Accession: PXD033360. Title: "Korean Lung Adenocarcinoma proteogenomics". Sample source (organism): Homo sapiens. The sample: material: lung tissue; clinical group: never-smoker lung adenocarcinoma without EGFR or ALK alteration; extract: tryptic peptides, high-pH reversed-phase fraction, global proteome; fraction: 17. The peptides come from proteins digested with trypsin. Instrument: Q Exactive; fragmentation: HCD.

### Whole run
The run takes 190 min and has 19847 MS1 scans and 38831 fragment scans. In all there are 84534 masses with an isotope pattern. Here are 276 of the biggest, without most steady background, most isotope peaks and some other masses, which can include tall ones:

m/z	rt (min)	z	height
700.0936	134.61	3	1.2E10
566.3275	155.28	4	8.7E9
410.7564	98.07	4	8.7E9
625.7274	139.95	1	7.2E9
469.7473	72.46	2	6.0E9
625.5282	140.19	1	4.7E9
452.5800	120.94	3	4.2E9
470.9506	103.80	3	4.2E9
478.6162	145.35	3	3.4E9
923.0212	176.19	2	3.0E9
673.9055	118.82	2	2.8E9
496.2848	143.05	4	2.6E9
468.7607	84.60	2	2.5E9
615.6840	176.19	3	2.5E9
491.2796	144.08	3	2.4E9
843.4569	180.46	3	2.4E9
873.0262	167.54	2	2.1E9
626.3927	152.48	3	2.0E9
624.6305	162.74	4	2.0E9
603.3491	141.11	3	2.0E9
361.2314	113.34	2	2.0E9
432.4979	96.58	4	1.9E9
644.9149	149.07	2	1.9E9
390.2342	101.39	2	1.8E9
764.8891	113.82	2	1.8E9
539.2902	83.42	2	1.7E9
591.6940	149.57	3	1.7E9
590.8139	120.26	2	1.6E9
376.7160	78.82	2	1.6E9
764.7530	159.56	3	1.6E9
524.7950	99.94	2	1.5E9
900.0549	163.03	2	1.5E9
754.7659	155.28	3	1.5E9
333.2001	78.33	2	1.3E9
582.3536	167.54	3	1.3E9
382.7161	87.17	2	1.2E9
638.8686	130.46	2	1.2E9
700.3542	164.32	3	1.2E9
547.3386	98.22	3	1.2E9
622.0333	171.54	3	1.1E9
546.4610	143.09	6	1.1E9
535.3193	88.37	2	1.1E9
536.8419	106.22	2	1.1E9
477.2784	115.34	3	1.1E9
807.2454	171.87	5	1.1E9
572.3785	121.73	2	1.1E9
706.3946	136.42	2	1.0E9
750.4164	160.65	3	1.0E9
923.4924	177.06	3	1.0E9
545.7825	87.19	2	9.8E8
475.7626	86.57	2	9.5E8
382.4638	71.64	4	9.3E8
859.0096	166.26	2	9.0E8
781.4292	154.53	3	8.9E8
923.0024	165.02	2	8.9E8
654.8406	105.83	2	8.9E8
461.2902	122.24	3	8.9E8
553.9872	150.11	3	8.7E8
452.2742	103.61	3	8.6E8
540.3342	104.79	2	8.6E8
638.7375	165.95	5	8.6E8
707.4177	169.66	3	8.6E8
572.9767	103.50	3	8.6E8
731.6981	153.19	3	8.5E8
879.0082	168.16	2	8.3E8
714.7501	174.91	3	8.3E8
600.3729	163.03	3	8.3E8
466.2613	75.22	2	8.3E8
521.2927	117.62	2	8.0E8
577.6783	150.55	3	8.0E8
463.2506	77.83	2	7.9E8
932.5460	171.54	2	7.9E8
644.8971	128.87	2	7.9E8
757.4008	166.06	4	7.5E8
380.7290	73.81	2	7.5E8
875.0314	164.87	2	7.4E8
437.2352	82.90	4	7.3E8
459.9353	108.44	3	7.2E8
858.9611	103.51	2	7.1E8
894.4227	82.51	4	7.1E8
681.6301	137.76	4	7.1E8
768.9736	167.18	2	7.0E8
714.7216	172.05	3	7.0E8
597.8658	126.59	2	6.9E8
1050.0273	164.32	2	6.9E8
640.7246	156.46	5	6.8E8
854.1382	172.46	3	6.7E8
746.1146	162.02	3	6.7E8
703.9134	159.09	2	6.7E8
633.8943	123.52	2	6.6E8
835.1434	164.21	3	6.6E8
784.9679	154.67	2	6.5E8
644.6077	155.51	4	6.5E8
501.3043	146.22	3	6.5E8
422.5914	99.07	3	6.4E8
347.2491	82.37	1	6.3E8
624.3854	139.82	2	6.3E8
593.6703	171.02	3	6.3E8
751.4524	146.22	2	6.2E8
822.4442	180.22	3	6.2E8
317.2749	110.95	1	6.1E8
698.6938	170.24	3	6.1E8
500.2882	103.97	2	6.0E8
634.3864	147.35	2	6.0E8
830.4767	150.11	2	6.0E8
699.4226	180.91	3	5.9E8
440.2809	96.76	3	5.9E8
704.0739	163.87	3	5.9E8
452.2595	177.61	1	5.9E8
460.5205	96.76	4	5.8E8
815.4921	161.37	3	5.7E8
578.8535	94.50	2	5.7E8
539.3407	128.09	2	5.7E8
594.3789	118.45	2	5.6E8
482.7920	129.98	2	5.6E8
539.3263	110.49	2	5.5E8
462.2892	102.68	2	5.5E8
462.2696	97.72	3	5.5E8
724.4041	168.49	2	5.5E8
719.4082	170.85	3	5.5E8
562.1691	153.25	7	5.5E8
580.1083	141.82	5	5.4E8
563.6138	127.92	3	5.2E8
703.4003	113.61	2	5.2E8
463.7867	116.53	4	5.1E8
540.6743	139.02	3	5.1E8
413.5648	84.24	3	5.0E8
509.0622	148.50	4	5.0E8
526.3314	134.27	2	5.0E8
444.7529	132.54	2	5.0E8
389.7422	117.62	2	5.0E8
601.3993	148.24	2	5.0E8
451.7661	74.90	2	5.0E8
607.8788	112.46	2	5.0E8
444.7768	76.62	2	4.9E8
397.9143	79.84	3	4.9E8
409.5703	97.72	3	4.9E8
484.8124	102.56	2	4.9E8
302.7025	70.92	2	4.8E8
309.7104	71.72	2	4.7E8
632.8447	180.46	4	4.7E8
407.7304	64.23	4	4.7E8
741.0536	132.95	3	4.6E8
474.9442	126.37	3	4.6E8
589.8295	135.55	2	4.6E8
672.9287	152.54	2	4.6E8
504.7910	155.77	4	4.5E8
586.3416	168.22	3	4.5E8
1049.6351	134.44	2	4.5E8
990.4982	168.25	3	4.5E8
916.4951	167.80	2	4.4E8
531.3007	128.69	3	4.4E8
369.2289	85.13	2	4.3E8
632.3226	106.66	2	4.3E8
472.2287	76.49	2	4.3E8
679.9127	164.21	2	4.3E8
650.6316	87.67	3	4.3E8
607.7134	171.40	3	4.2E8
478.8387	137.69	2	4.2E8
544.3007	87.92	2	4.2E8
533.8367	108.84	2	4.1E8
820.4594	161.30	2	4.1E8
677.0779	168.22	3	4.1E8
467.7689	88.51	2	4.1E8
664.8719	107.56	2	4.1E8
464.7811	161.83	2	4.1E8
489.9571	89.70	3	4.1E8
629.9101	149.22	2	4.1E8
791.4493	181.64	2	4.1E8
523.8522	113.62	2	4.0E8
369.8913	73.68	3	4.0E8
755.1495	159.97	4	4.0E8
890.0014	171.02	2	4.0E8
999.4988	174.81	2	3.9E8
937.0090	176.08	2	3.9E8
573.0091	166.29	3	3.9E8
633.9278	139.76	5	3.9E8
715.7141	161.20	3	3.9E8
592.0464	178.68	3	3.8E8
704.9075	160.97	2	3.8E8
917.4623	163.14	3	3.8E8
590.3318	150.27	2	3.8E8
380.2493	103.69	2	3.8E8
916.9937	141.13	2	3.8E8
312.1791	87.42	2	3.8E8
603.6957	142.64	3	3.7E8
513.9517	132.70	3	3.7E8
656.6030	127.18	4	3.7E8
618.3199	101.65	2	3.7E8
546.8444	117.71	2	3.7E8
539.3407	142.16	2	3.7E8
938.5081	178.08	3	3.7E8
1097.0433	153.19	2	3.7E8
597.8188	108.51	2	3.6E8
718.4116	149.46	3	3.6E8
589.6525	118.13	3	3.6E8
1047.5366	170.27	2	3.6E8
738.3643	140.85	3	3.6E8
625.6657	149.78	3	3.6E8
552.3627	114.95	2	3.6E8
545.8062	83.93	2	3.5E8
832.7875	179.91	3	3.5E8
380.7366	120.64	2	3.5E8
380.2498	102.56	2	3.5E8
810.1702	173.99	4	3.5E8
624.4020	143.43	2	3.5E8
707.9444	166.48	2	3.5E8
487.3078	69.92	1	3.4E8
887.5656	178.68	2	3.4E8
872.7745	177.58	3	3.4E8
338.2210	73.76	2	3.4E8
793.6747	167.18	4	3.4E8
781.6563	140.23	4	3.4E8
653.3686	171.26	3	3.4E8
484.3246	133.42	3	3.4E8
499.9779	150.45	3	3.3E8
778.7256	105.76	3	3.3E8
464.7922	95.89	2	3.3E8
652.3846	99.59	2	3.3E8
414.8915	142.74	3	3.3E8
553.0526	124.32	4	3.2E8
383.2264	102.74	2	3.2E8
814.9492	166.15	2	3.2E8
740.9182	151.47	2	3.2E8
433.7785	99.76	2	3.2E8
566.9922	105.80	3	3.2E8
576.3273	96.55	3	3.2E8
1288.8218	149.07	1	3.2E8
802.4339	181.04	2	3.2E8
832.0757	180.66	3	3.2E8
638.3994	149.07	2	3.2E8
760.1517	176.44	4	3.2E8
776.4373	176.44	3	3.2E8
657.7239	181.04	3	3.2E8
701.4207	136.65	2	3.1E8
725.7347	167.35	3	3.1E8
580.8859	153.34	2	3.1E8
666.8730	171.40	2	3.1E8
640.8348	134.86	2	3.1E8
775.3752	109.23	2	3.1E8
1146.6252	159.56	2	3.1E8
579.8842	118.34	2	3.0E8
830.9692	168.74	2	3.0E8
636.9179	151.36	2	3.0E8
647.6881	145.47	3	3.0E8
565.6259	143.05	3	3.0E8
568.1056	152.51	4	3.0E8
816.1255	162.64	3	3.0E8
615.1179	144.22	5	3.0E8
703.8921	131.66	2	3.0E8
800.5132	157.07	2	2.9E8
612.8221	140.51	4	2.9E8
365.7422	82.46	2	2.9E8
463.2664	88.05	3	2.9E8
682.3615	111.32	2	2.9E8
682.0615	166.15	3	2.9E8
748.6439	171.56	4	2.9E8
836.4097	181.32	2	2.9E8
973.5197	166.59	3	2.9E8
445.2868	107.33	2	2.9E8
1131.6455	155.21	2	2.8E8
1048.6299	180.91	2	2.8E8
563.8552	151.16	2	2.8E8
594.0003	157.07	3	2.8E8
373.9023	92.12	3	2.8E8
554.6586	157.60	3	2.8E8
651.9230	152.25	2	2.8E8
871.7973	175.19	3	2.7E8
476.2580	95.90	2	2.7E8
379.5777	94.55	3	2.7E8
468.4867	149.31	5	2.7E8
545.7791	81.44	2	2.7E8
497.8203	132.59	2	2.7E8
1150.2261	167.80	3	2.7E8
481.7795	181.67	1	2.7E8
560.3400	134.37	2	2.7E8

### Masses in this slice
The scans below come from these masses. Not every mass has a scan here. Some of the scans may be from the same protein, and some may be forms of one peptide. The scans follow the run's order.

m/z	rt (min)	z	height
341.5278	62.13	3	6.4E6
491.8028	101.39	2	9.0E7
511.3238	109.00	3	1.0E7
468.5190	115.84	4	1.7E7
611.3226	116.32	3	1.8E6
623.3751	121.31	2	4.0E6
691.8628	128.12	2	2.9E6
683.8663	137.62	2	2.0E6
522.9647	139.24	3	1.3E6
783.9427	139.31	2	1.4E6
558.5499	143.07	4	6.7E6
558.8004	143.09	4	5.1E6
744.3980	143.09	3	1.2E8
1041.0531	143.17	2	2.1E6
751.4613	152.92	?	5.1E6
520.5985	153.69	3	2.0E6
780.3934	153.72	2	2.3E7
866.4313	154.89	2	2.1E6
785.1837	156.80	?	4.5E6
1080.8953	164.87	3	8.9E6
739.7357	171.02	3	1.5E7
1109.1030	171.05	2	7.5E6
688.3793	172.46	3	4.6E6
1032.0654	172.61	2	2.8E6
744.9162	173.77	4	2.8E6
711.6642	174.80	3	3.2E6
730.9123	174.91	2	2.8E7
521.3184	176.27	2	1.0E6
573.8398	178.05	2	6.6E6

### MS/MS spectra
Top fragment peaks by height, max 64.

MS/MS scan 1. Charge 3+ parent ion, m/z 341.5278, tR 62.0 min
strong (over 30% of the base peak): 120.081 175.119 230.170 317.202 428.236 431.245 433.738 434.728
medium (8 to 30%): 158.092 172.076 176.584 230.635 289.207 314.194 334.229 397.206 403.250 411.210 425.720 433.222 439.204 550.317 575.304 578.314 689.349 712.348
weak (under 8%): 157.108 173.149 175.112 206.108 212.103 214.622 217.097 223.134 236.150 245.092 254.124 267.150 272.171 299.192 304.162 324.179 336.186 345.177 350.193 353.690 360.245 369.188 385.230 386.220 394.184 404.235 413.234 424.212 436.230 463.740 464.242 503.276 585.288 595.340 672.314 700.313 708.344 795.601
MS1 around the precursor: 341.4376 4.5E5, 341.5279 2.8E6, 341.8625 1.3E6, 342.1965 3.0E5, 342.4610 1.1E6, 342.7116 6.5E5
Matched peaks: -
Ranking: not identified

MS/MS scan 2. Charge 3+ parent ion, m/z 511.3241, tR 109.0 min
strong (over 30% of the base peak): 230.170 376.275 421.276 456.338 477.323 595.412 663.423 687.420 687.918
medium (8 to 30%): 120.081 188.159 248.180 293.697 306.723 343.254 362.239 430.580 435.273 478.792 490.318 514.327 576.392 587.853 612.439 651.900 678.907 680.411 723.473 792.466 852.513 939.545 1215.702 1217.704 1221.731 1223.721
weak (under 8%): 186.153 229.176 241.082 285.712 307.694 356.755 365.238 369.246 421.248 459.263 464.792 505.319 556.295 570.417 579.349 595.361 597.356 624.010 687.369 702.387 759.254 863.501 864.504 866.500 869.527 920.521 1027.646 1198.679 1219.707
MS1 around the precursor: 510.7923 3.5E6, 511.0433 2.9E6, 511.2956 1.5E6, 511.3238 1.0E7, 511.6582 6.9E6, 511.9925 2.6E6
Matched peaks:
  230.170 cleaved tag
  306.723 b3^2+
  343.254 b1
  362.239 b4-17^2+
  376.275 y1
  435.273 b5^2+
  456.338 b2
  477.323 y2
  478.792 b6^2+
  505.319 parent-18^3+
  576.392 y3
  595.361 y8^2+
  595.412 b3-17
  612.439 b3
  663.423 y4
  723.473 b4-17
  792.466 y5
  852.513 b5-17
  920.521 y6
  939.545 b6-17
Ranking:
1. [TMT6plex]-LLRQESVTK[TMT6plex]: confident, 99%
Protein: Cullin-5 (CUL5, Q93034)

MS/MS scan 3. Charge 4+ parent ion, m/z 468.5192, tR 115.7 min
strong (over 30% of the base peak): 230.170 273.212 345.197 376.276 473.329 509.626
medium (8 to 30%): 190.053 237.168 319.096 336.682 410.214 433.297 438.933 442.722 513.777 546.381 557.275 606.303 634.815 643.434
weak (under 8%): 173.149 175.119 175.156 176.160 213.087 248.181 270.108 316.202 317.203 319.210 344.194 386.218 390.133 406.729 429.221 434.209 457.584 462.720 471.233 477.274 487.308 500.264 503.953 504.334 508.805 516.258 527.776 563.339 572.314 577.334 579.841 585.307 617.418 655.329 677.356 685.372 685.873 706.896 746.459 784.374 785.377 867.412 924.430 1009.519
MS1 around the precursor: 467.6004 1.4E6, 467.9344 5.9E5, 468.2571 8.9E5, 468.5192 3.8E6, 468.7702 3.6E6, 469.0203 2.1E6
Matched peaks:
  213.087 int PD
  230.170 cleaved tag
  237.168 y2^2+
  270.108 int PDG
  317.203 a1
  345.197 b1
  376.276 y1
  410.214 b8^3+
  429.221 b9^3+
  438.933 y9^3+
  473.329 y2
  477.274 y10^3+
  500.264 b6-17^2+
  509.626 y11^3+
  516.258 int PDRF
  557.275 b3
  579.841 y8^2+
  606.303 b8-17^2+
  634.815 b9-17^2+
  643.434 y4
  706.896 y10-17^2+
Ranking:
1. [TMT6plex]-DPDRFRPDGLPK[TMT6plex]: confident, 99%
Protein: Serum amyloid A-4 protein (SAA4, P35542)

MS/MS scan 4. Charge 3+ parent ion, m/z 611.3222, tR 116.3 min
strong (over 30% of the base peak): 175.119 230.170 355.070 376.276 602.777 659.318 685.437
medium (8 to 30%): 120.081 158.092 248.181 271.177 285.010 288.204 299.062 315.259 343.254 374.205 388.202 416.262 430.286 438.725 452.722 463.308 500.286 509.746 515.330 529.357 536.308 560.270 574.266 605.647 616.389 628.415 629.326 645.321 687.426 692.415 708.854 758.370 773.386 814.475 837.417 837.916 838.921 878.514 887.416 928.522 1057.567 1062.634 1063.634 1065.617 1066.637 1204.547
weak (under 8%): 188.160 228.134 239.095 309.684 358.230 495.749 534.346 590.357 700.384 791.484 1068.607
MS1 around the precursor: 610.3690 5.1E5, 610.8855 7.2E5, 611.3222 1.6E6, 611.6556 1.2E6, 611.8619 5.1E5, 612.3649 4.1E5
Matched peaks:
  158.092 y1-17
  175.119 y1
  228.134 int VQ
  230.170 cleaved tag
  271.177 y2-17
  288.204 y2
  388.202 b4^2+
  416.262 y3
  452.722 b5^2+
  500.286 b2-17
  509.746 b6^2+
  515.330 y4
  574.266 b7^2+
  602.777 b8^2+
  605.647 parent-17^3+
  628.415 y5
  629.326 b3-17
  659.318 b9^2+
  685.437 y6
  708.854 b10^2+
  758.370 b4-17
  814.475 y7
  887.416 b5-17
  928.522 y8
  1057.567 y9
  1204.547 b8
Ranking:
1. [TMT6plex]-MREEENEGIVQLR: confident, 99%
Protein: Cullin-5 (CUL5, Q93034)

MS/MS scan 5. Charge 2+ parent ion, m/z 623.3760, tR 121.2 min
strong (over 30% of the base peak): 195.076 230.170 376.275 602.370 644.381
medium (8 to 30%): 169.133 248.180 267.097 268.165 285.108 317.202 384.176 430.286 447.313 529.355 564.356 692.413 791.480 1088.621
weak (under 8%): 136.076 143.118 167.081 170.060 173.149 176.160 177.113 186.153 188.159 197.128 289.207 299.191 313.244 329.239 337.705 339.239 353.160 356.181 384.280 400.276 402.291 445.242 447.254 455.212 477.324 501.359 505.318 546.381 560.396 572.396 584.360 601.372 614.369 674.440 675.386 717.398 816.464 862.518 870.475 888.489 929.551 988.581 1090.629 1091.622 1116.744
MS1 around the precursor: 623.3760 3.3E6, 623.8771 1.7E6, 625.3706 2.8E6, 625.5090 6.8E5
Matched peaks:
  230.170 cleaved tag
  289.207 a1
  317.202 b1
  376.275 y1
  402.291 a2
  430.286 b2
  501.359 a3
  505.318 y2
  529.355 b3
  584.360 y3-18
  602.370 y3
  614.369 parent-18^2+
  644.381 b4
  717.398 y4
  816.464 y5
  870.475 b6
  929.551 y6
Ranking:
1. [TMT6plex]-SLVDPEK[TMT6plex]: confident, 99%
Protein: Signal recognition particle subunit SRP72 (SRP72, O76094)

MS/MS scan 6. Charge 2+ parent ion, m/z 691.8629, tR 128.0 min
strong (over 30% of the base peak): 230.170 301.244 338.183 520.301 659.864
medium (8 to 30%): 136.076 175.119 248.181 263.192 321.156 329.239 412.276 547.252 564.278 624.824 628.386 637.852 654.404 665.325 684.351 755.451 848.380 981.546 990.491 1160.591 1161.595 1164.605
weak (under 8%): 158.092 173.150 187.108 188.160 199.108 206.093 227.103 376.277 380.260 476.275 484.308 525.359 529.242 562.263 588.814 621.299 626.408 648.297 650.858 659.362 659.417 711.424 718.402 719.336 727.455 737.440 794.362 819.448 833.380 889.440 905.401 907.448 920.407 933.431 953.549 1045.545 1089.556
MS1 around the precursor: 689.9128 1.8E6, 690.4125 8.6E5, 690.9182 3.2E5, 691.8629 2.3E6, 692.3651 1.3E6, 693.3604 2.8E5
Matched peaks:
  136.076 imm(Y)
  158.092 y1-17
  175.119 y1
  230.170 cleaved tag
  301.244 a1
  321.156 y2-17
  329.239 b1
  338.183 y2
  412.276 b2-64
  476.275 b2
  525.359 b3-64
  547.252 y4-17
  564.278 y4
  648.297 y5-17
  654.404 b4-64
  659.864 parent-64^2+
  665.325 y5
  718.402 b4
  755.451 b5-64
  794.362 y6
  819.448 b5
  889.440 y7-18
  907.448 y7
  981.546 b7-64
  990.491 y8-64
  1045.545 b7
Ranking:
1. [TMT6plex]-VM[Oxidation]LETPEYR: confident, 99%
Protein: CYFIP-related Rac1 interactor B (CYRIB, Q9NUQ9) (or a close relative)

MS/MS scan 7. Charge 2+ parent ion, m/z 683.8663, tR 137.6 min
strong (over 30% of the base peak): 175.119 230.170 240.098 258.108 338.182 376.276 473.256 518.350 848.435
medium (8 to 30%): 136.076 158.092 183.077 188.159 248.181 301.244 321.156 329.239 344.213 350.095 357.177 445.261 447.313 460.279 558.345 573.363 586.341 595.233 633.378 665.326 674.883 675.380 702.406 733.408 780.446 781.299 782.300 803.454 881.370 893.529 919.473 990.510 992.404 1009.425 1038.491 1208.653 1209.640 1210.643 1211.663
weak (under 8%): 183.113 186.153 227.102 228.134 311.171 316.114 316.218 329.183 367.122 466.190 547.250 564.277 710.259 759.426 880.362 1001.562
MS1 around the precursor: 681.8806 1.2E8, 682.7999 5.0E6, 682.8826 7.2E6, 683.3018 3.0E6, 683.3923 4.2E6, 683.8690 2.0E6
Relative to scan 6, the neutral mass is about 15.99 Da lighter. The peaks in common include that scan's b1, y1, y2, y4 and y5. Shifted by that mass: scan 6's b2 to 460.279, b4 to 702.406, b5 to 803.454.
Matched peaks:
  136.076 imm(Y)
  158.092 y1-17
  175.119 y1
  230.170 cleaved tag
  301.244 a1
  321.156 y2-17
  329.239 b1
  338.182 y2
  460.279 b2
  547.250 y4-17
  564.277 y4
  573.363 b3
  665.326 y5
  702.406 b4
  803.454 b5
  1038.491 y8
Ranking:
1. [TMT6plex]-VMLETPEYR: confident, 99%
Protein: CYFIP-related Rac1 interactor B (CYRIB, Q9NUQ9) (or a close relative)

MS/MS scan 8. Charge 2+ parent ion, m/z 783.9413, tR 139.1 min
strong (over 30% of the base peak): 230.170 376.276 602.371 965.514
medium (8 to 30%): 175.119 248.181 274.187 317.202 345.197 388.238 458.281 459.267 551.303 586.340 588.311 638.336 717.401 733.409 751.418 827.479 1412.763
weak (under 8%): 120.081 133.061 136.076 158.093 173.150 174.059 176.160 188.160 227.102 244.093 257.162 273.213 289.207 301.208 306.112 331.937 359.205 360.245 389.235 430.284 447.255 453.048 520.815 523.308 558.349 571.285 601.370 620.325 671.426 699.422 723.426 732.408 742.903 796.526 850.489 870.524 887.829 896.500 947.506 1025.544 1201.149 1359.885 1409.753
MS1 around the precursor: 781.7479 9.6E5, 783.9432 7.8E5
Compared with scan 5, this peptide measures about 321.13 Da heavier. The peaks in common include that scan's b1, y1, y3 and y4. Moved by the same mass: scan 5's b2 to 751.418 (b5 here), b3 to 850.489 (b6 here), b4 to 965.514 (b7 here).
Matched peaks:
  136.076 imm(Y)
  227.102 int PE
  230.170 cleaved tag
  289.207 a1
  317.202 b1
  360.245 a2
  376.276 y1
  388.238 b2
  523.308 a3
  551.303 b3
  602.371 y3
  620.325 b4-18
  638.336 b4
  717.401 y4
  723.426 a5
  733.409 b5-18
  751.418 b5
  850.489 b6
  947.506 b7-18
  965.514 b7
Ranking:
1. [TMT6plex]-SAYSLVDPEK[TMT6plex]: confident, 99%
Protein: Signal recognition particle subunit SRP72 (SRP72, O76094)

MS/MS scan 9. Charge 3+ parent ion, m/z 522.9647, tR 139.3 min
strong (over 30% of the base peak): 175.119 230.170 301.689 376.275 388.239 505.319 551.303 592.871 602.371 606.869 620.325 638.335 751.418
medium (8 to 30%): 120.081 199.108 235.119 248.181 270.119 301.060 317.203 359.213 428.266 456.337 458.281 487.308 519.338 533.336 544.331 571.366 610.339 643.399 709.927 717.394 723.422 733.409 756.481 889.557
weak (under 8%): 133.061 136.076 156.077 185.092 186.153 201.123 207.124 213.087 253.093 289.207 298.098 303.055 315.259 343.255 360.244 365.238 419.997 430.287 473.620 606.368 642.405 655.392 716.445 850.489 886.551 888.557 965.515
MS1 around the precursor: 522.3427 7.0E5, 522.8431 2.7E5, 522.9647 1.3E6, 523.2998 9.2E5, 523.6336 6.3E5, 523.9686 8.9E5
The same neutral mass as scan 8, in a different charge state and at about the same time. The peaks in common include scan 8's b3, b4, b5, b6, b7, y1, y3 and y4.
Matched peaks:
  136.076 imm(Y)
  185.092 int DP-28
  201.123 int SL
  213.087 int DP
  230.170 cleaved tag
  289.207 a1
  301.689 y3^2+
  317.203 b1
  360.244 a2
  376.275 y1
  388.239 b2
  487.308 y2-18
  505.319 y2
  551.303 b3
  602.371 y3
  610.339 a4
  620.325 b4-18
  638.335 b4
  717.394 y4
  723.422 a5
  733.409 b5-18
  751.418 b5
  850.489 b6
  965.515 b7
Ranking:
1. [TMT6plex]-SAYSLVDPEK[TMT6plex]: confident, 99%
Protein: Signal recognition particle subunit SRP72 (SRP72, O76094)

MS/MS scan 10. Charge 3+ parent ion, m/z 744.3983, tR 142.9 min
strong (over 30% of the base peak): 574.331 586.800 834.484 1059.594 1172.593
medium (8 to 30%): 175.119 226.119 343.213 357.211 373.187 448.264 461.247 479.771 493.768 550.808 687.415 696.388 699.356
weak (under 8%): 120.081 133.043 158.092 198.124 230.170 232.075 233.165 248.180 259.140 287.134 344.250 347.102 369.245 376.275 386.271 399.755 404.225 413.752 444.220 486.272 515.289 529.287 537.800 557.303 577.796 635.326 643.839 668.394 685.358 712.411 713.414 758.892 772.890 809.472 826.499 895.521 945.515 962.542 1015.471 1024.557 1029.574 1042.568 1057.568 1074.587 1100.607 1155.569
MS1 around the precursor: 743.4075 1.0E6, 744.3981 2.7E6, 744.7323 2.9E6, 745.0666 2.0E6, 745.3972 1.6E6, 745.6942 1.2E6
Matched peaks:
  120.081 imm(F)
  133.043 imm(C(cam))
  158.092 y1-17
  175.119 y1
  198.124 int PQ-28
  226.119 int PQ
  230.170 cleaved tag
  232.075 int C[Carbamidomethyl]A
  259.140 y2-17
  287.134 int GGAT
  347.102 int C[Carbamidomethyl]AD
  357.211 b4^2+
  373.187 int PQF
  386.271 b1
  404.225 y4
  413.752 b5^2+
  444.220 y5-17
  461.247 y5
  486.272 int PQFI
  493.768 b6^2+
  529.287 b7^2+
  557.303 y6-17
  574.331 y6
  577.796 b8-18^2+
  586.800 b8^2+
  635.326 b9^2+
  687.415 y7
  696.388 b4-17
  699.356 b10^2+
  713.414 b4
  772.890 b11^2+
  809.472 b5-17
  826.499 b5
  834.484 y8
  945.515 y9-17
  962.542 y9
  1029.574 a7
  1042.568 y10-17
  1057.568 b7
  1059.594 y10
  1155.569 b8-17
  1172.593 b8
Ranking:
1. [TMT6plex]-RPTEIC[Carbamidomethyl]ADPQFIIGGATR: confident, 99%
Protein: Calpain-2 catalytic subunit (CAPN2, P17655)

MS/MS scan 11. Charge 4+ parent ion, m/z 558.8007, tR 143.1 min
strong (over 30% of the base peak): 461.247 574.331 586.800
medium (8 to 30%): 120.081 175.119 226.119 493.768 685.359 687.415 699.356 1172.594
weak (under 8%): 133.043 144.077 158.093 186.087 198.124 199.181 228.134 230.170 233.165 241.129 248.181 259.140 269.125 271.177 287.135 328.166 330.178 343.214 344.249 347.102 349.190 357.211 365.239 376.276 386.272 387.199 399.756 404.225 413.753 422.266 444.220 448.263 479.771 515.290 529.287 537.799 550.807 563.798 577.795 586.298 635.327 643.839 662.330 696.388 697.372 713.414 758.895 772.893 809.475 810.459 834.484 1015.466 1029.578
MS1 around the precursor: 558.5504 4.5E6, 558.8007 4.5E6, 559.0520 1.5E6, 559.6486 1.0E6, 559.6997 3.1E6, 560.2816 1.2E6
Matched peaks:
  120.081 imm(F)
  133.043 imm(C(cam))
  158.093 y1-17
  175.119 y1
  186.087 int GGA
  198.124 int PQ-28
  226.119 int PQ
  228.134 int IGG
  230.170 cleaved tag
  259.140 y2-17
  287.135 int GGAT
  330.178 y3-17
  347.102 int C[Carbamidomethyl]AD
  357.211 b4^2+
  386.272 b1
  387.199 y4-17
  404.225 y4
  413.753 b5^2+
  444.220 y5-17
  461.247 y5
  493.768 b6^2+
  529.287 b7^2+
  574.331 y6
  577.795 b8-18^2+
  586.800 b8^2+
  635.327 b9^2+
  687.415 y7
  696.388 b4-17
  699.356 b10^2+
  713.414 b4
  772.893 b11^2+
  809.475 b5-17
  834.484 y8
  1172.594 b8
Ranking:
1. [TMT6plex]-RPTEIC[Carbamidomethyl]ADPQFIIGGATR as its M+1 isotope: confident, 99%
Protein: Calpain-2 catalytic subunit (CAPN2, P17655)

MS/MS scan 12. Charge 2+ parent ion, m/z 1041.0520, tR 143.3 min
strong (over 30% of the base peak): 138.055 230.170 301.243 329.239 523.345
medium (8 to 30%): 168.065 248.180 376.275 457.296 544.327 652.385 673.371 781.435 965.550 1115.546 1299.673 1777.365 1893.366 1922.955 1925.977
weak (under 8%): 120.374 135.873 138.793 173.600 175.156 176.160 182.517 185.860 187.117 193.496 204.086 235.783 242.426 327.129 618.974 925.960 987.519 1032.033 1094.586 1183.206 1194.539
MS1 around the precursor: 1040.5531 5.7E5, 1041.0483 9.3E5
Matched peaks:
  230.170 cleaved tag
  301.243 a1
  329.239 b1
  376.275 y1
  457.296 b2
  523.345 y2
  544.327 b3
  652.385 y3
  673.371 b4
  781.435 y4
  965.550 y6
  1032.033 parent-17^2+
  1094.586 y7
  1115.546 b8
  1299.673 b10
Ranking:
1. [TMT6plex]-VQSEGQQEALEEFK[TMT6plex] as its M+1 isotope: confident, 99%
Protein: Phospholipid-transporting ATPase ABCA3 (ABCA3, Q99758)

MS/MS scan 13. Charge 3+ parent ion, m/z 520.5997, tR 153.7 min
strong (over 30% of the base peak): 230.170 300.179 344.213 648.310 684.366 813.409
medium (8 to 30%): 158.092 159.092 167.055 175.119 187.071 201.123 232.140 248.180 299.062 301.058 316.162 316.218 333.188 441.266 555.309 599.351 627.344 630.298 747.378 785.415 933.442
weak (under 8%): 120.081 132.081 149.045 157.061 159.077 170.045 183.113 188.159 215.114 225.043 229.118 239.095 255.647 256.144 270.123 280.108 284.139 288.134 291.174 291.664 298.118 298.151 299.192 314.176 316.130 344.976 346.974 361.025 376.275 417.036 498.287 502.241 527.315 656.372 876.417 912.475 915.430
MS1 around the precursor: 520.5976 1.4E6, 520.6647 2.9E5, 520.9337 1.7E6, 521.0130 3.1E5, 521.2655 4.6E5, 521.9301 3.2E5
Matched peaks:
  158.092 y1-17
  159.077 int TG
  159.092 imm(W)
  175.119 y1
  187.071 int GE
  201.123 int EV-28
  215.114 y2-17
  229.118 int EV
  230.170 cleaved tag
  232.140 y2
  256.144 int PW-28
  270.123 int WT-18
  284.139 int PW
  288.134 int WT
  298.118 int EW-18
  316.130 int EW
  316.162 y3-17
  316.218 a1
  333.188 y3
  344.213 b1
  441.266 b2
  502.241 y4-17
  599.351 a3
  627.344 b3
  630.298 y5-18
  648.310 y5
  656.372 a4
  684.366 b4
  747.378 y6
  785.415 a5
  813.409 b5
  876.417 y7
  912.475 b6
  915.430 y8-18
  933.442 y8
Ranking:
1. [TMT6plex]-NPWGEVEWTGR: confident, 99%
Protein: Calpain-2 catalytic subunit (CAPN2, P17655)

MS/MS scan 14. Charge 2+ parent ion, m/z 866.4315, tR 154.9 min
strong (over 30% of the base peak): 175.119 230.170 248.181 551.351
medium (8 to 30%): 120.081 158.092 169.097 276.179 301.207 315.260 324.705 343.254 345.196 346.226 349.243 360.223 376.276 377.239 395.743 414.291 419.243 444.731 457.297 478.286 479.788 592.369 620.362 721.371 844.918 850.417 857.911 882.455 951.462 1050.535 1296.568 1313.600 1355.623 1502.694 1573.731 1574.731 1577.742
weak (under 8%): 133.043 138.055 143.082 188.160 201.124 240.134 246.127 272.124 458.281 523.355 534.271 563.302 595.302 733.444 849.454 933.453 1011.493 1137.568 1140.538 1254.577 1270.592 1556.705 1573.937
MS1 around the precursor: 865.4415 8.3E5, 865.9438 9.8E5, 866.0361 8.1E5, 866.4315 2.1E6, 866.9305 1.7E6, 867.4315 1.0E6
Matched peaks:
  120.081 imm(F)
  133.043 imm(C(cam))
  158.092 y1-17
  175.119 y1
  230.170 cleaved tag
  349.243 a1
  377.239 b1
  478.286 b2
  595.302 y4
  721.371 b4
  850.417 b5
  882.455 y7
  933.453 b6-18
  951.462 b6
  1011.493 y8
  1050.535 b7
  1137.568 b8
  1140.538 y9
  1254.577 y10
  1355.623 y11
Ranking:
1. [TMT6plex]-FTNEETVSFC[Carbamidomethyl]LR: confident, 99%
Protein: CYFIP-related Rac1 interactor B (CYRIB, Q9NUQ9)

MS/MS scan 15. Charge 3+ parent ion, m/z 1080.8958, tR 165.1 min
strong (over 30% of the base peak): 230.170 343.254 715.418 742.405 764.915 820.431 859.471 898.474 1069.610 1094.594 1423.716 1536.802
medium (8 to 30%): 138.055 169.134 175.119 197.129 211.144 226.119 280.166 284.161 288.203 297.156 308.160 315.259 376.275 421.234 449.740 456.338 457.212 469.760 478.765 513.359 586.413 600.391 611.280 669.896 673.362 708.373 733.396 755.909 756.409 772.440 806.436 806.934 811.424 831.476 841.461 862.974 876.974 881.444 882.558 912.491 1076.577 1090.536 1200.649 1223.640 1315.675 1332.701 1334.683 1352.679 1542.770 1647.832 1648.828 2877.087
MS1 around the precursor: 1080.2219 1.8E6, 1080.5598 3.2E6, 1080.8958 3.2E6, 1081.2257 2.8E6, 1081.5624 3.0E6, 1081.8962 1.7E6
Matched peaks:
  169.134 int PV-28
  175.119 y1
  197.129 int PV
  211.144 int PL
  226.119 int PQ
  230.170 cleaved tag
  288.203 y2
  297.156 int PQA
  315.259 a1
  343.254 b1
  449.740 y8^2+
  456.338 b2
  457.212 int PLMD
  513.359 b3
  600.391 b4
  611.280 int PQAGQE
  673.362 y6
  715.418 b5
  772.440 b6
  831.476 a7
  841.461 b7-18
  859.471 b7
  881.444 y8-17
  898.474 y8
  1069.610 b9
  1076.577 y10-18
  1094.594 y10
  1200.649 b10
  1223.640 y11
  1315.675 b11
  1352.679 y12
  1423.716 y13
  1536.802 y14
  1647.832 y15-17
  1648.828 y15-17 13C
Ranking:
1. [TMT6plex]-LLGSDGSPLMDM[Oxidation]LQLAEEPVPQAGQELR as its M+1 isotope: fairly confident, 90%
Protein: Nicotinate phosphoribosyltransferase (NAPRT, Q6XQN6)

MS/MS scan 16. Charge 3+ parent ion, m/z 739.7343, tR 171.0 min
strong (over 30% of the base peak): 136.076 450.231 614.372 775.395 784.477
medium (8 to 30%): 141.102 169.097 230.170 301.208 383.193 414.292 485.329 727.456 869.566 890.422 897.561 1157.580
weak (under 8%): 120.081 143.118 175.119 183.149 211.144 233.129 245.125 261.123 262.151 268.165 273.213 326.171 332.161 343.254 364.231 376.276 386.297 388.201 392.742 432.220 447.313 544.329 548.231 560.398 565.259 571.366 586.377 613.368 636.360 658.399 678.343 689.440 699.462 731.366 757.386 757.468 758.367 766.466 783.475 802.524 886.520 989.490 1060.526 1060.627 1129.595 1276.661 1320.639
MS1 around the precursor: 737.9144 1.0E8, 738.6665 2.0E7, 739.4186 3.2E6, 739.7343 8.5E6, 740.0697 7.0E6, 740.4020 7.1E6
Matched peaks:
  136.076 imm(Y)
  141.102 int PA-28
  169.097 int PA
  175.119 y1
  183.149 int PL-28
  211.144 int PL
  230.170 cleaved tag
  233.129 int YP-28
  245.125 y2-17
  261.123 int YP
  262.151 y2
  268.165 int PAV
  273.213 a1
  301.208 b1
  326.171 int DPL
  332.161 int YPA
  383.193 int PAVD
  386.297 a2
  388.201 y7^2+
  414.292 b2
  432.220 y4-18
  450.231 y4
  485.329 b3
  548.231 y5-17
  565.259 y5
  586.377 a4
  614.372 b4
  678.343 y6
  699.462 a5
  727.456 b5
  757.386 y7-18
  758.367 y7-17
  766.466 b6-18
  775.395 y7
  784.477 b6
  869.566 a7
  890.422 y8
  897.561 b7
  989.490 y9
  1060.526 y10
  1060.627 b8
  1157.580 y11
  1320.639 y12
Ranking:
1. [TMT6plex]-AIAELGIYPAVDPLDSTSR: confident, 99%
Protein: ATP synthase F(1) complex subunit beta, mitochondrial (ATP5F1B, P06576)

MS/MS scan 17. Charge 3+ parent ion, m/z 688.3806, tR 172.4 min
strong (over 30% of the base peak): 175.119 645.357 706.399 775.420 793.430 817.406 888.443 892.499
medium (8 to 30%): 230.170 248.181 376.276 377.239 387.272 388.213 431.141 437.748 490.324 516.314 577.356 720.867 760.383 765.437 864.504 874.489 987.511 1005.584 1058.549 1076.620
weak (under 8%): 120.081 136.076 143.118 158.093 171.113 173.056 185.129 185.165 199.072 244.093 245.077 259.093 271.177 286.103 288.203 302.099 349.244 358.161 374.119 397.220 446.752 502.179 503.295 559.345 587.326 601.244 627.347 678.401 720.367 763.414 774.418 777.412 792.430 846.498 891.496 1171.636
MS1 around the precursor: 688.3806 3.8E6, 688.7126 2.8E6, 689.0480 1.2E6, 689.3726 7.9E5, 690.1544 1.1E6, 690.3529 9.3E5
Matched peaks:
  120.081 imm(F)
  143.118 int AV-28
  158.093 y1-17
  171.113 int AV
  173.056 int GD
  175.119 y1
  185.129 int LA
  230.170 cleaved tag
  244.093 int AGD
  245.077 int DE
  259.093 int EE
  271.177 y2-17
  288.203 y2
  302.099 int GDE
  349.244 a1
  358.161 int EEV
  374.119 int DEE
  377.239 b1
  387.272 y3
  431.141 int GDEE
  490.324 b2
  516.314 y4
  559.345 b3-18
  577.356 b3
  627.347 y5-18
  645.357 y5
  678.401 a4
  706.399 b4
  760.383 y6
  765.437 a5
  775.420 b5-18
  793.430 b5
  817.406 y7
  864.504 a6
  874.489 b6-18
  888.443 y8
  892.499 b6
  987.511 y9
  1005.584 b7
  1058.549 y10
  1076.620 b8
  1171.636 y11
Ranking:
1. [TMT6plex]-FLSESVLAVAGDEEVIR: confident, 99%
Protein: p21-activated protein kinase-interacting protein 1 (PAK1IP1, Q9NWT1)

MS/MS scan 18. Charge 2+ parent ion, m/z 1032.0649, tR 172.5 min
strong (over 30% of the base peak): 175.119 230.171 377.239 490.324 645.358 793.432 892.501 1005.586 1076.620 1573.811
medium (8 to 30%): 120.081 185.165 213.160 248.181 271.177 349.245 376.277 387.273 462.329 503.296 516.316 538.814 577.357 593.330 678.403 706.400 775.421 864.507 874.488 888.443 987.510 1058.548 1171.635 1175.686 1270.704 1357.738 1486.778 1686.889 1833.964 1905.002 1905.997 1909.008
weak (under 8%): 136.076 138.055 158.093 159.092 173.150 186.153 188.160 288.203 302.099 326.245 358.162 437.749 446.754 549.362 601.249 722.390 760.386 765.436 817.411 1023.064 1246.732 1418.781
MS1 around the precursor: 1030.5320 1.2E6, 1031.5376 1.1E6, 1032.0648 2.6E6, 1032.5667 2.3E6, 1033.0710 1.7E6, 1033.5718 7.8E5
The same neutral mass as scan 17, at another charge and at about the same time. Shared peaks include that scan's y4, y5, y6, y7, y8, y9, y10 and y11.
Matched peaks:
  120.081 imm(F)
  158.093 y1-17
  175.119 y1
  185.165 int VL-28
  213.160 int VL
  230.171 cleaved tag
  271.177 y2-17
  288.203 y2
  302.099 int GDE
  349.245 a1
  358.162 int EEV
  377.239 b1
  387.273 y3
  462.329 a2
  490.324 b2
  516.316 y4
  549.362 a3
  577.357 b3
  645.358 y5
  678.403 a4
  706.400 b4
  760.386 y6
  765.436 a5
  775.421 b5-18
  793.432 b5
  817.411 y7
  864.507 a6
  874.488 b6-18
  888.443 y8
  892.501 b6
  987.510 y9
  1005.586 b7
  1023.064 parent-18^2+
  1058.548 y10
  1076.620 b8
  1171.635 y11
  1175.686 b9
  1246.732 b10
  1270.704 y12
  1357.738 y13
  1418.781 b12
  1486.778 y14
  1573.811 y15
  1686.889 y16
Ranking:
1. [TMT6plex]-FLSESVLAVAGDEEVIR: confident, 99%
Protein: p21-activated protein kinase-interacting protein 1 (PAK1IP1, Q9NWT1)

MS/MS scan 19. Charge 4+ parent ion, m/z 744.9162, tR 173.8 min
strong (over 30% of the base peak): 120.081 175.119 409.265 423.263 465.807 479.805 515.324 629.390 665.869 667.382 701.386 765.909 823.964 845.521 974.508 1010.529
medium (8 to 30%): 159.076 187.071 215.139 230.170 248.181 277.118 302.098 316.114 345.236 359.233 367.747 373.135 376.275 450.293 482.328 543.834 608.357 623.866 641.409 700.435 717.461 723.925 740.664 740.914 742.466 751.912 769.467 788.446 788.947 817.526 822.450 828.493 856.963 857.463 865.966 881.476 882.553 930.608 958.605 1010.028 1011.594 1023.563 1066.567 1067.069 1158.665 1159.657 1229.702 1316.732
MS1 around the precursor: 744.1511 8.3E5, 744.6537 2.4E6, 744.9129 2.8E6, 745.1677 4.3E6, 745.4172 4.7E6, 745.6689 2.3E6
Matched peaks:
  120.081 imm(F)
  159.076 int SA
  175.119 y1
  187.071 int GE
  215.139 int TI
  230.170 cleaved tag
  277.118 int FE
  302.098 int GED
  316.114 int EDA
  359.233 b4^2+
  373.135 int AGED
  423.263 b5^2+
  450.293 y7^2+
  479.805 b6^2+
  482.328 b2-17
  515.324 b7^2+
  543.834 b8^2+
  608.357 b9^2+
  623.866 y10^2+
  629.390 b3-17
  641.409 y5-17
  665.869 b10^2+
  667.382 y11^2+
  700.435 b4-17
  701.386 b11^2+
  717.461 b4
  723.925 y12^2+
  740.664 parent-17^4+
  740.914 parent-17^4+ 13C
  765.909 b12^2+
  769.467 y6-17
  788.446 y13^2+
  788.947 y13^2+ 13C
  817.526 a5
  822.450 b13^2+
  823.964 y14^2+
  828.493 b5-17
  845.521 b5
  856.963 b14-18^2+
  857.463 b14-18^2+ 13C
  865.966 b14^2+
  881.476 y15^2+
  882.553 y7-17
  930.608 a6
  958.605 b6
  974.508 y17^2+
  1010.028 y18^2+
  1010.529 y18^2+ 13C
  1011.594 y8-17
  1066.567 y19^2+
  1067.069 y19^2+ 13C
  1158.665 y9-17
  1229.702 y10-17
  1316.732 y11-17
Ranking:
1. [TMT6plex]-RLFAQLAGEDAEISAFELQTILRR: confident, 99%
Protein: Calpain-2 catalytic subunit (CAPN2, P17655)

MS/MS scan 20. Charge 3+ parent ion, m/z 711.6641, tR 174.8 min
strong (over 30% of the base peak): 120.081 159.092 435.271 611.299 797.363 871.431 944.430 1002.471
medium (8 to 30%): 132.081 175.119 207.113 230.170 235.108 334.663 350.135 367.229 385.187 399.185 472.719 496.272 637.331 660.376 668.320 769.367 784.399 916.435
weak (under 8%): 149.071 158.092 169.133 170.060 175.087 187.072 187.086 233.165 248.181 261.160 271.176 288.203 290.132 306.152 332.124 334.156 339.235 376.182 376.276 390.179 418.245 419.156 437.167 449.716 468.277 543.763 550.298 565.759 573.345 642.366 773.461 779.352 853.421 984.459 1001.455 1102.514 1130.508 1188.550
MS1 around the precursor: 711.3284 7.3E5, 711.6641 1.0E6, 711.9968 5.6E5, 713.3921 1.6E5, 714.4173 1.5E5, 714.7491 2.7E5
Matched peaks:
  120.081 imm(F)
  158.092 y1-17
  159.092 imm(W)
  175.119 y1
  187.072 int GE
  207.113 int SF-28
  230.170 cleaved tag
  233.165 int FL-28
  235.108 int SF
  261.160 int FL
  271.176 y2-17
  288.203 y2
  306.152 b3^2+
  332.124 int FSD-18
  334.156 int FW
  334.663 b4^2+
  339.235 a1
  350.135 int FSD
  367.229 b1
  390.179 b5-18^2+
  399.185 b5^2+
  418.245 y3-17
  435.271 y3
  437.167 int SFSD
  468.277 a2
  472.719 b6^2+
  496.272 b2
  550.298 y4
  565.759 b7^2+
  611.299 b3
  637.331 y5
  668.320 b4
  769.367 a5
  779.352 b5-18
  784.399 y6
  797.363 b5
  853.421 y7-18
  871.431 y7
  916.435 a6
  944.430 b6
  984.459 y8-18
  1002.471 y8
  1102.514 a7
  1130.508 b7
  1188.550 y9
Ranking:
1. [TMT6plex]-HEDGEFWMSFSDFLR as its M+1 isotope: confident, 99%
Protein: Calpain-2 catalytic subunit (CAPN2, P17655)

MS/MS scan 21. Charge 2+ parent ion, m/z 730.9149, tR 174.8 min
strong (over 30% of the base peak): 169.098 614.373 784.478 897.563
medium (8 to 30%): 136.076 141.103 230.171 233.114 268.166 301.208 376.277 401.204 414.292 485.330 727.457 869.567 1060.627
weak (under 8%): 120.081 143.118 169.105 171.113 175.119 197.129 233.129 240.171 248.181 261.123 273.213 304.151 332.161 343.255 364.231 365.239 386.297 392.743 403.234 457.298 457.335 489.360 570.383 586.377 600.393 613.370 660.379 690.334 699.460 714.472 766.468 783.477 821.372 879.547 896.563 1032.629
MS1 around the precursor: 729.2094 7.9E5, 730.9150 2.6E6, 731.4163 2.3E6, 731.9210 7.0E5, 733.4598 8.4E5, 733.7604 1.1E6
Compared with scan 16, this peptide measures about 756.37 Da lighter. Shared peaks include scan 16's b1, b2, b3, b4, b5, b6, b7 and b8. Shifted by that mass: that scan's y11 to 401.204 (y4 here).
Matched peaks:
  136.076 imm(Y)
  141.103 int PA-28
  143.118 int LG-28
  169.098 int PA
  171.113 int LG
  230.171 cleaved tag
  233.114 y2
  233.129 int YP-28
  261.123 int YP
  268.166 int PAV
  273.213 a1
  301.208 b1
  304.151 y3
  332.161 int YPA
  386.297 a2
  401.204 y4
  414.292 b2
  457.335 a3
  485.330 b3
  586.377 a4
  614.373 b4
  699.460 a5
  727.457 b5
  766.468 b6-18
  784.478 b6
  869.567 a7
  879.547 b7-18
  897.563 b7
  1032.629 a8
  1060.627 b8
Ranking:
1. [TMT6plex]-AIAELGIYPAVD: confident, 99%
Protein: ATP synthase F(1) complex subunit beta, mitochondrial (ATP5F1B, P06576)

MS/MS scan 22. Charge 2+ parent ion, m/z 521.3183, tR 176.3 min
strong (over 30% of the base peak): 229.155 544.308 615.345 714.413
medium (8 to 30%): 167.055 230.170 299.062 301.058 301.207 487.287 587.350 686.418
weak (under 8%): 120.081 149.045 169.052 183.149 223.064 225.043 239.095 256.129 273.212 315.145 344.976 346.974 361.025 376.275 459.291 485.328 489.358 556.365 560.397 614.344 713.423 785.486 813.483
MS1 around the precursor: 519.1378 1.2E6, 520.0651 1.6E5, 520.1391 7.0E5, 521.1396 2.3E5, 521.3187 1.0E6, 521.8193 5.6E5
Matched peaks:
  229.155 y2
  230.170 cleaved tag
  273.212 a1
  301.207 b1
  315.145 int WGA
  459.291 a2
  487.287 b2
  544.308 b3
  587.350 a4
  615.345 b4
  686.418 a5
  714.413 b5
  785.486 a6
  813.483 b6
Ranking:
1. [TMT6plex]-AWGAVVPL: confident, 98%
Protein: CYFIP-related Rac1 interactor B (CYRIB, Q9NUQ9)

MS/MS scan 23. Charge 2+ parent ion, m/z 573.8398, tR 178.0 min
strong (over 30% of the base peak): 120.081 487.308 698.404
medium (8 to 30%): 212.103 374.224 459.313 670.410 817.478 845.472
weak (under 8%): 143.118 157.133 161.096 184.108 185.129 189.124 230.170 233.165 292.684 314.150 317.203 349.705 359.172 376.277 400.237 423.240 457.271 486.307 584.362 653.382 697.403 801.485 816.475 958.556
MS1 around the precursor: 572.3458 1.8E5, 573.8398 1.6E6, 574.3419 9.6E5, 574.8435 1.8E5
Matched peaks:
  120.081 imm(F)
  157.133 int LA-28
  184.108 int PN-28
  185.129 int LA
  189.124 y2
  212.103 int PN
  230.170 cleaved tag
  317.203 b1
  359.172 int PNF
  374.224 b2
  459.313 a3
  487.308 b3
  584.362 b4
  670.410 a5
  698.404 b5
  817.478 a6
  845.472 b6
  958.556 b7
Ranking:
1. [TMT6plex]-SGLPNFLAV: confident, 99%
Protein: Nicotinate phosphoribosyltransferase (NAPRT, Q6XQN6)

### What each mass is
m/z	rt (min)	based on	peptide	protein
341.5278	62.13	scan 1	unlabelled	-
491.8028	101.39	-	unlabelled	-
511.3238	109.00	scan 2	[TMT6plex]-LLRQESVTK[TMT6plex]	CUL5
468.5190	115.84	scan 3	[TMT6plex]-DPDRFRPDGLPK[TMT6plex]	SAA4
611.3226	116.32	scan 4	[TMT6plex]-MREEENEGIVQLR	CUL5
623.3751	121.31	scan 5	[TMT6plex]-SLVDPEK[TMT6plex]	SRP72
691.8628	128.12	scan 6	[TMT6plex]-VM[Oxidation]LETPEYR	CYRIB (or a close relative)
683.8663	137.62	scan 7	[TMT6plex]-VMLETPEYR	CYRIB (or a close relative)
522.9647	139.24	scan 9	[TMT6plex]-SAYSLVDPEK[TMT6plex]	SRP72
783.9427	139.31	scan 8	[TMT6plex]-SAYSLVDPEK[TMT6plex]	SRP72
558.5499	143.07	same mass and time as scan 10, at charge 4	[TMT6plex]-RPTEIC[Carbamidomethyl]ADPQFIIGGATR	CAPN2
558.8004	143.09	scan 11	[TMT6plex]-RPTEIC[Carbamidomethyl]ADPQFIIGGATR as its M+1 isotope	CAPN2
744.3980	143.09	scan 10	[TMT6plex]-RPTEIC[Carbamidomethyl]ADPQFIIGGATR	CAPN2
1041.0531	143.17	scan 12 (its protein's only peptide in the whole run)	[TMT6plex]-VQSEGQQEALEEFK[TMT6plex] as its M+1 isotope	ABCA3 (rests on one peptide)
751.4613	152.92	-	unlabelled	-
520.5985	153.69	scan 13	[TMT6plex]-NPWGEVEWTGR	CAPN2
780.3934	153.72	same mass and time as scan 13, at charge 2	[TMT6plex]-NPWGEVEWTGR	CAPN2
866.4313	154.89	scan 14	[TMT6plex]-FTNEETVSFC[Carbamidomethyl]LR	CYRIB
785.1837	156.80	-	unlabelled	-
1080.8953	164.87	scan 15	[TMT6plex]-LLGSDGSPLMDM[Oxidation]LQLAEEPVPQAGQELR as its M+1 isotope	NAPRT
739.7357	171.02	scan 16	[TMT6plex]-AIAELGIYPAVDPLDSTSR	ATP5F1B
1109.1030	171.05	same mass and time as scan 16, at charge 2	[TMT6plex]-AIAELGIYPAVDPLDSTSR	ATP5F1B
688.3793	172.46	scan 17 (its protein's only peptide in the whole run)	[TMT6plex]-FLSESVLAVAGDEEVIR	PAK1IP1 (rests on one peptide)
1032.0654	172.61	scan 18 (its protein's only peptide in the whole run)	[TMT6plex]-FLSESVLAVAGDEEVIR	PAK1IP1 (rests on one peptide)
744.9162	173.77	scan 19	[TMT6plex]-RLFAQLAGEDAEISAFELQTILRR	CAPN2
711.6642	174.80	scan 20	[TMT6plex]-HEDGEFWMSFSDFLR as its M+1 isotope	CAPN2
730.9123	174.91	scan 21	[TMT6plex]-AIAELGIYPAVD	ATP5F1B
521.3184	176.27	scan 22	[TMT6plex]-AWGAVVPL	CYRIB
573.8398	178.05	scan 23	[TMT6plex]-SGLPNFLAV	NAPRT

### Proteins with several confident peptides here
- Scans 2 and 4: 2 peptides of Cullin-5 (CUL5, Q93034). These scans cover residues 29-37 and 699-711 of its 780 residues.
- Scans 5, 8 and 9: 2 peptides of Signal recognition particle subunit SRP72 (SRP72, O76094). These scans cover residues 489-498 of its 671 residues.
- Scans 6, 7, 14 and 22: 3 peptides of CYFIP-related Rac1 interactor B (CYRIB, Q9NUQ9). These scans cover residues 79-86, 233-241 and 244-255 of its 324 residues. 1 of the peptides could also come from a close relative.
- Scans 10, 11, 13, 19 and 20: 4 peptides of Calpain-2 catalytic subunit (CAPN2, P17655). These scans cover residues 77-94, 286-296, 319-333 and 536-559 of its 700 residues.
- Scans 15 and 23: 2 peptides of Nicotinate phosphoribosyltransferase (NAPRT, Q6XQN6). These scans cover residues 295-303 and 426-453 of its 538 residues.
- Scans 16 and 21: 2 peptides of ATP synthase F(1) complex subunit beta, mitochondrial (ATP5F1B, P06576). These scans cover residues 388-406 of its 529 residues.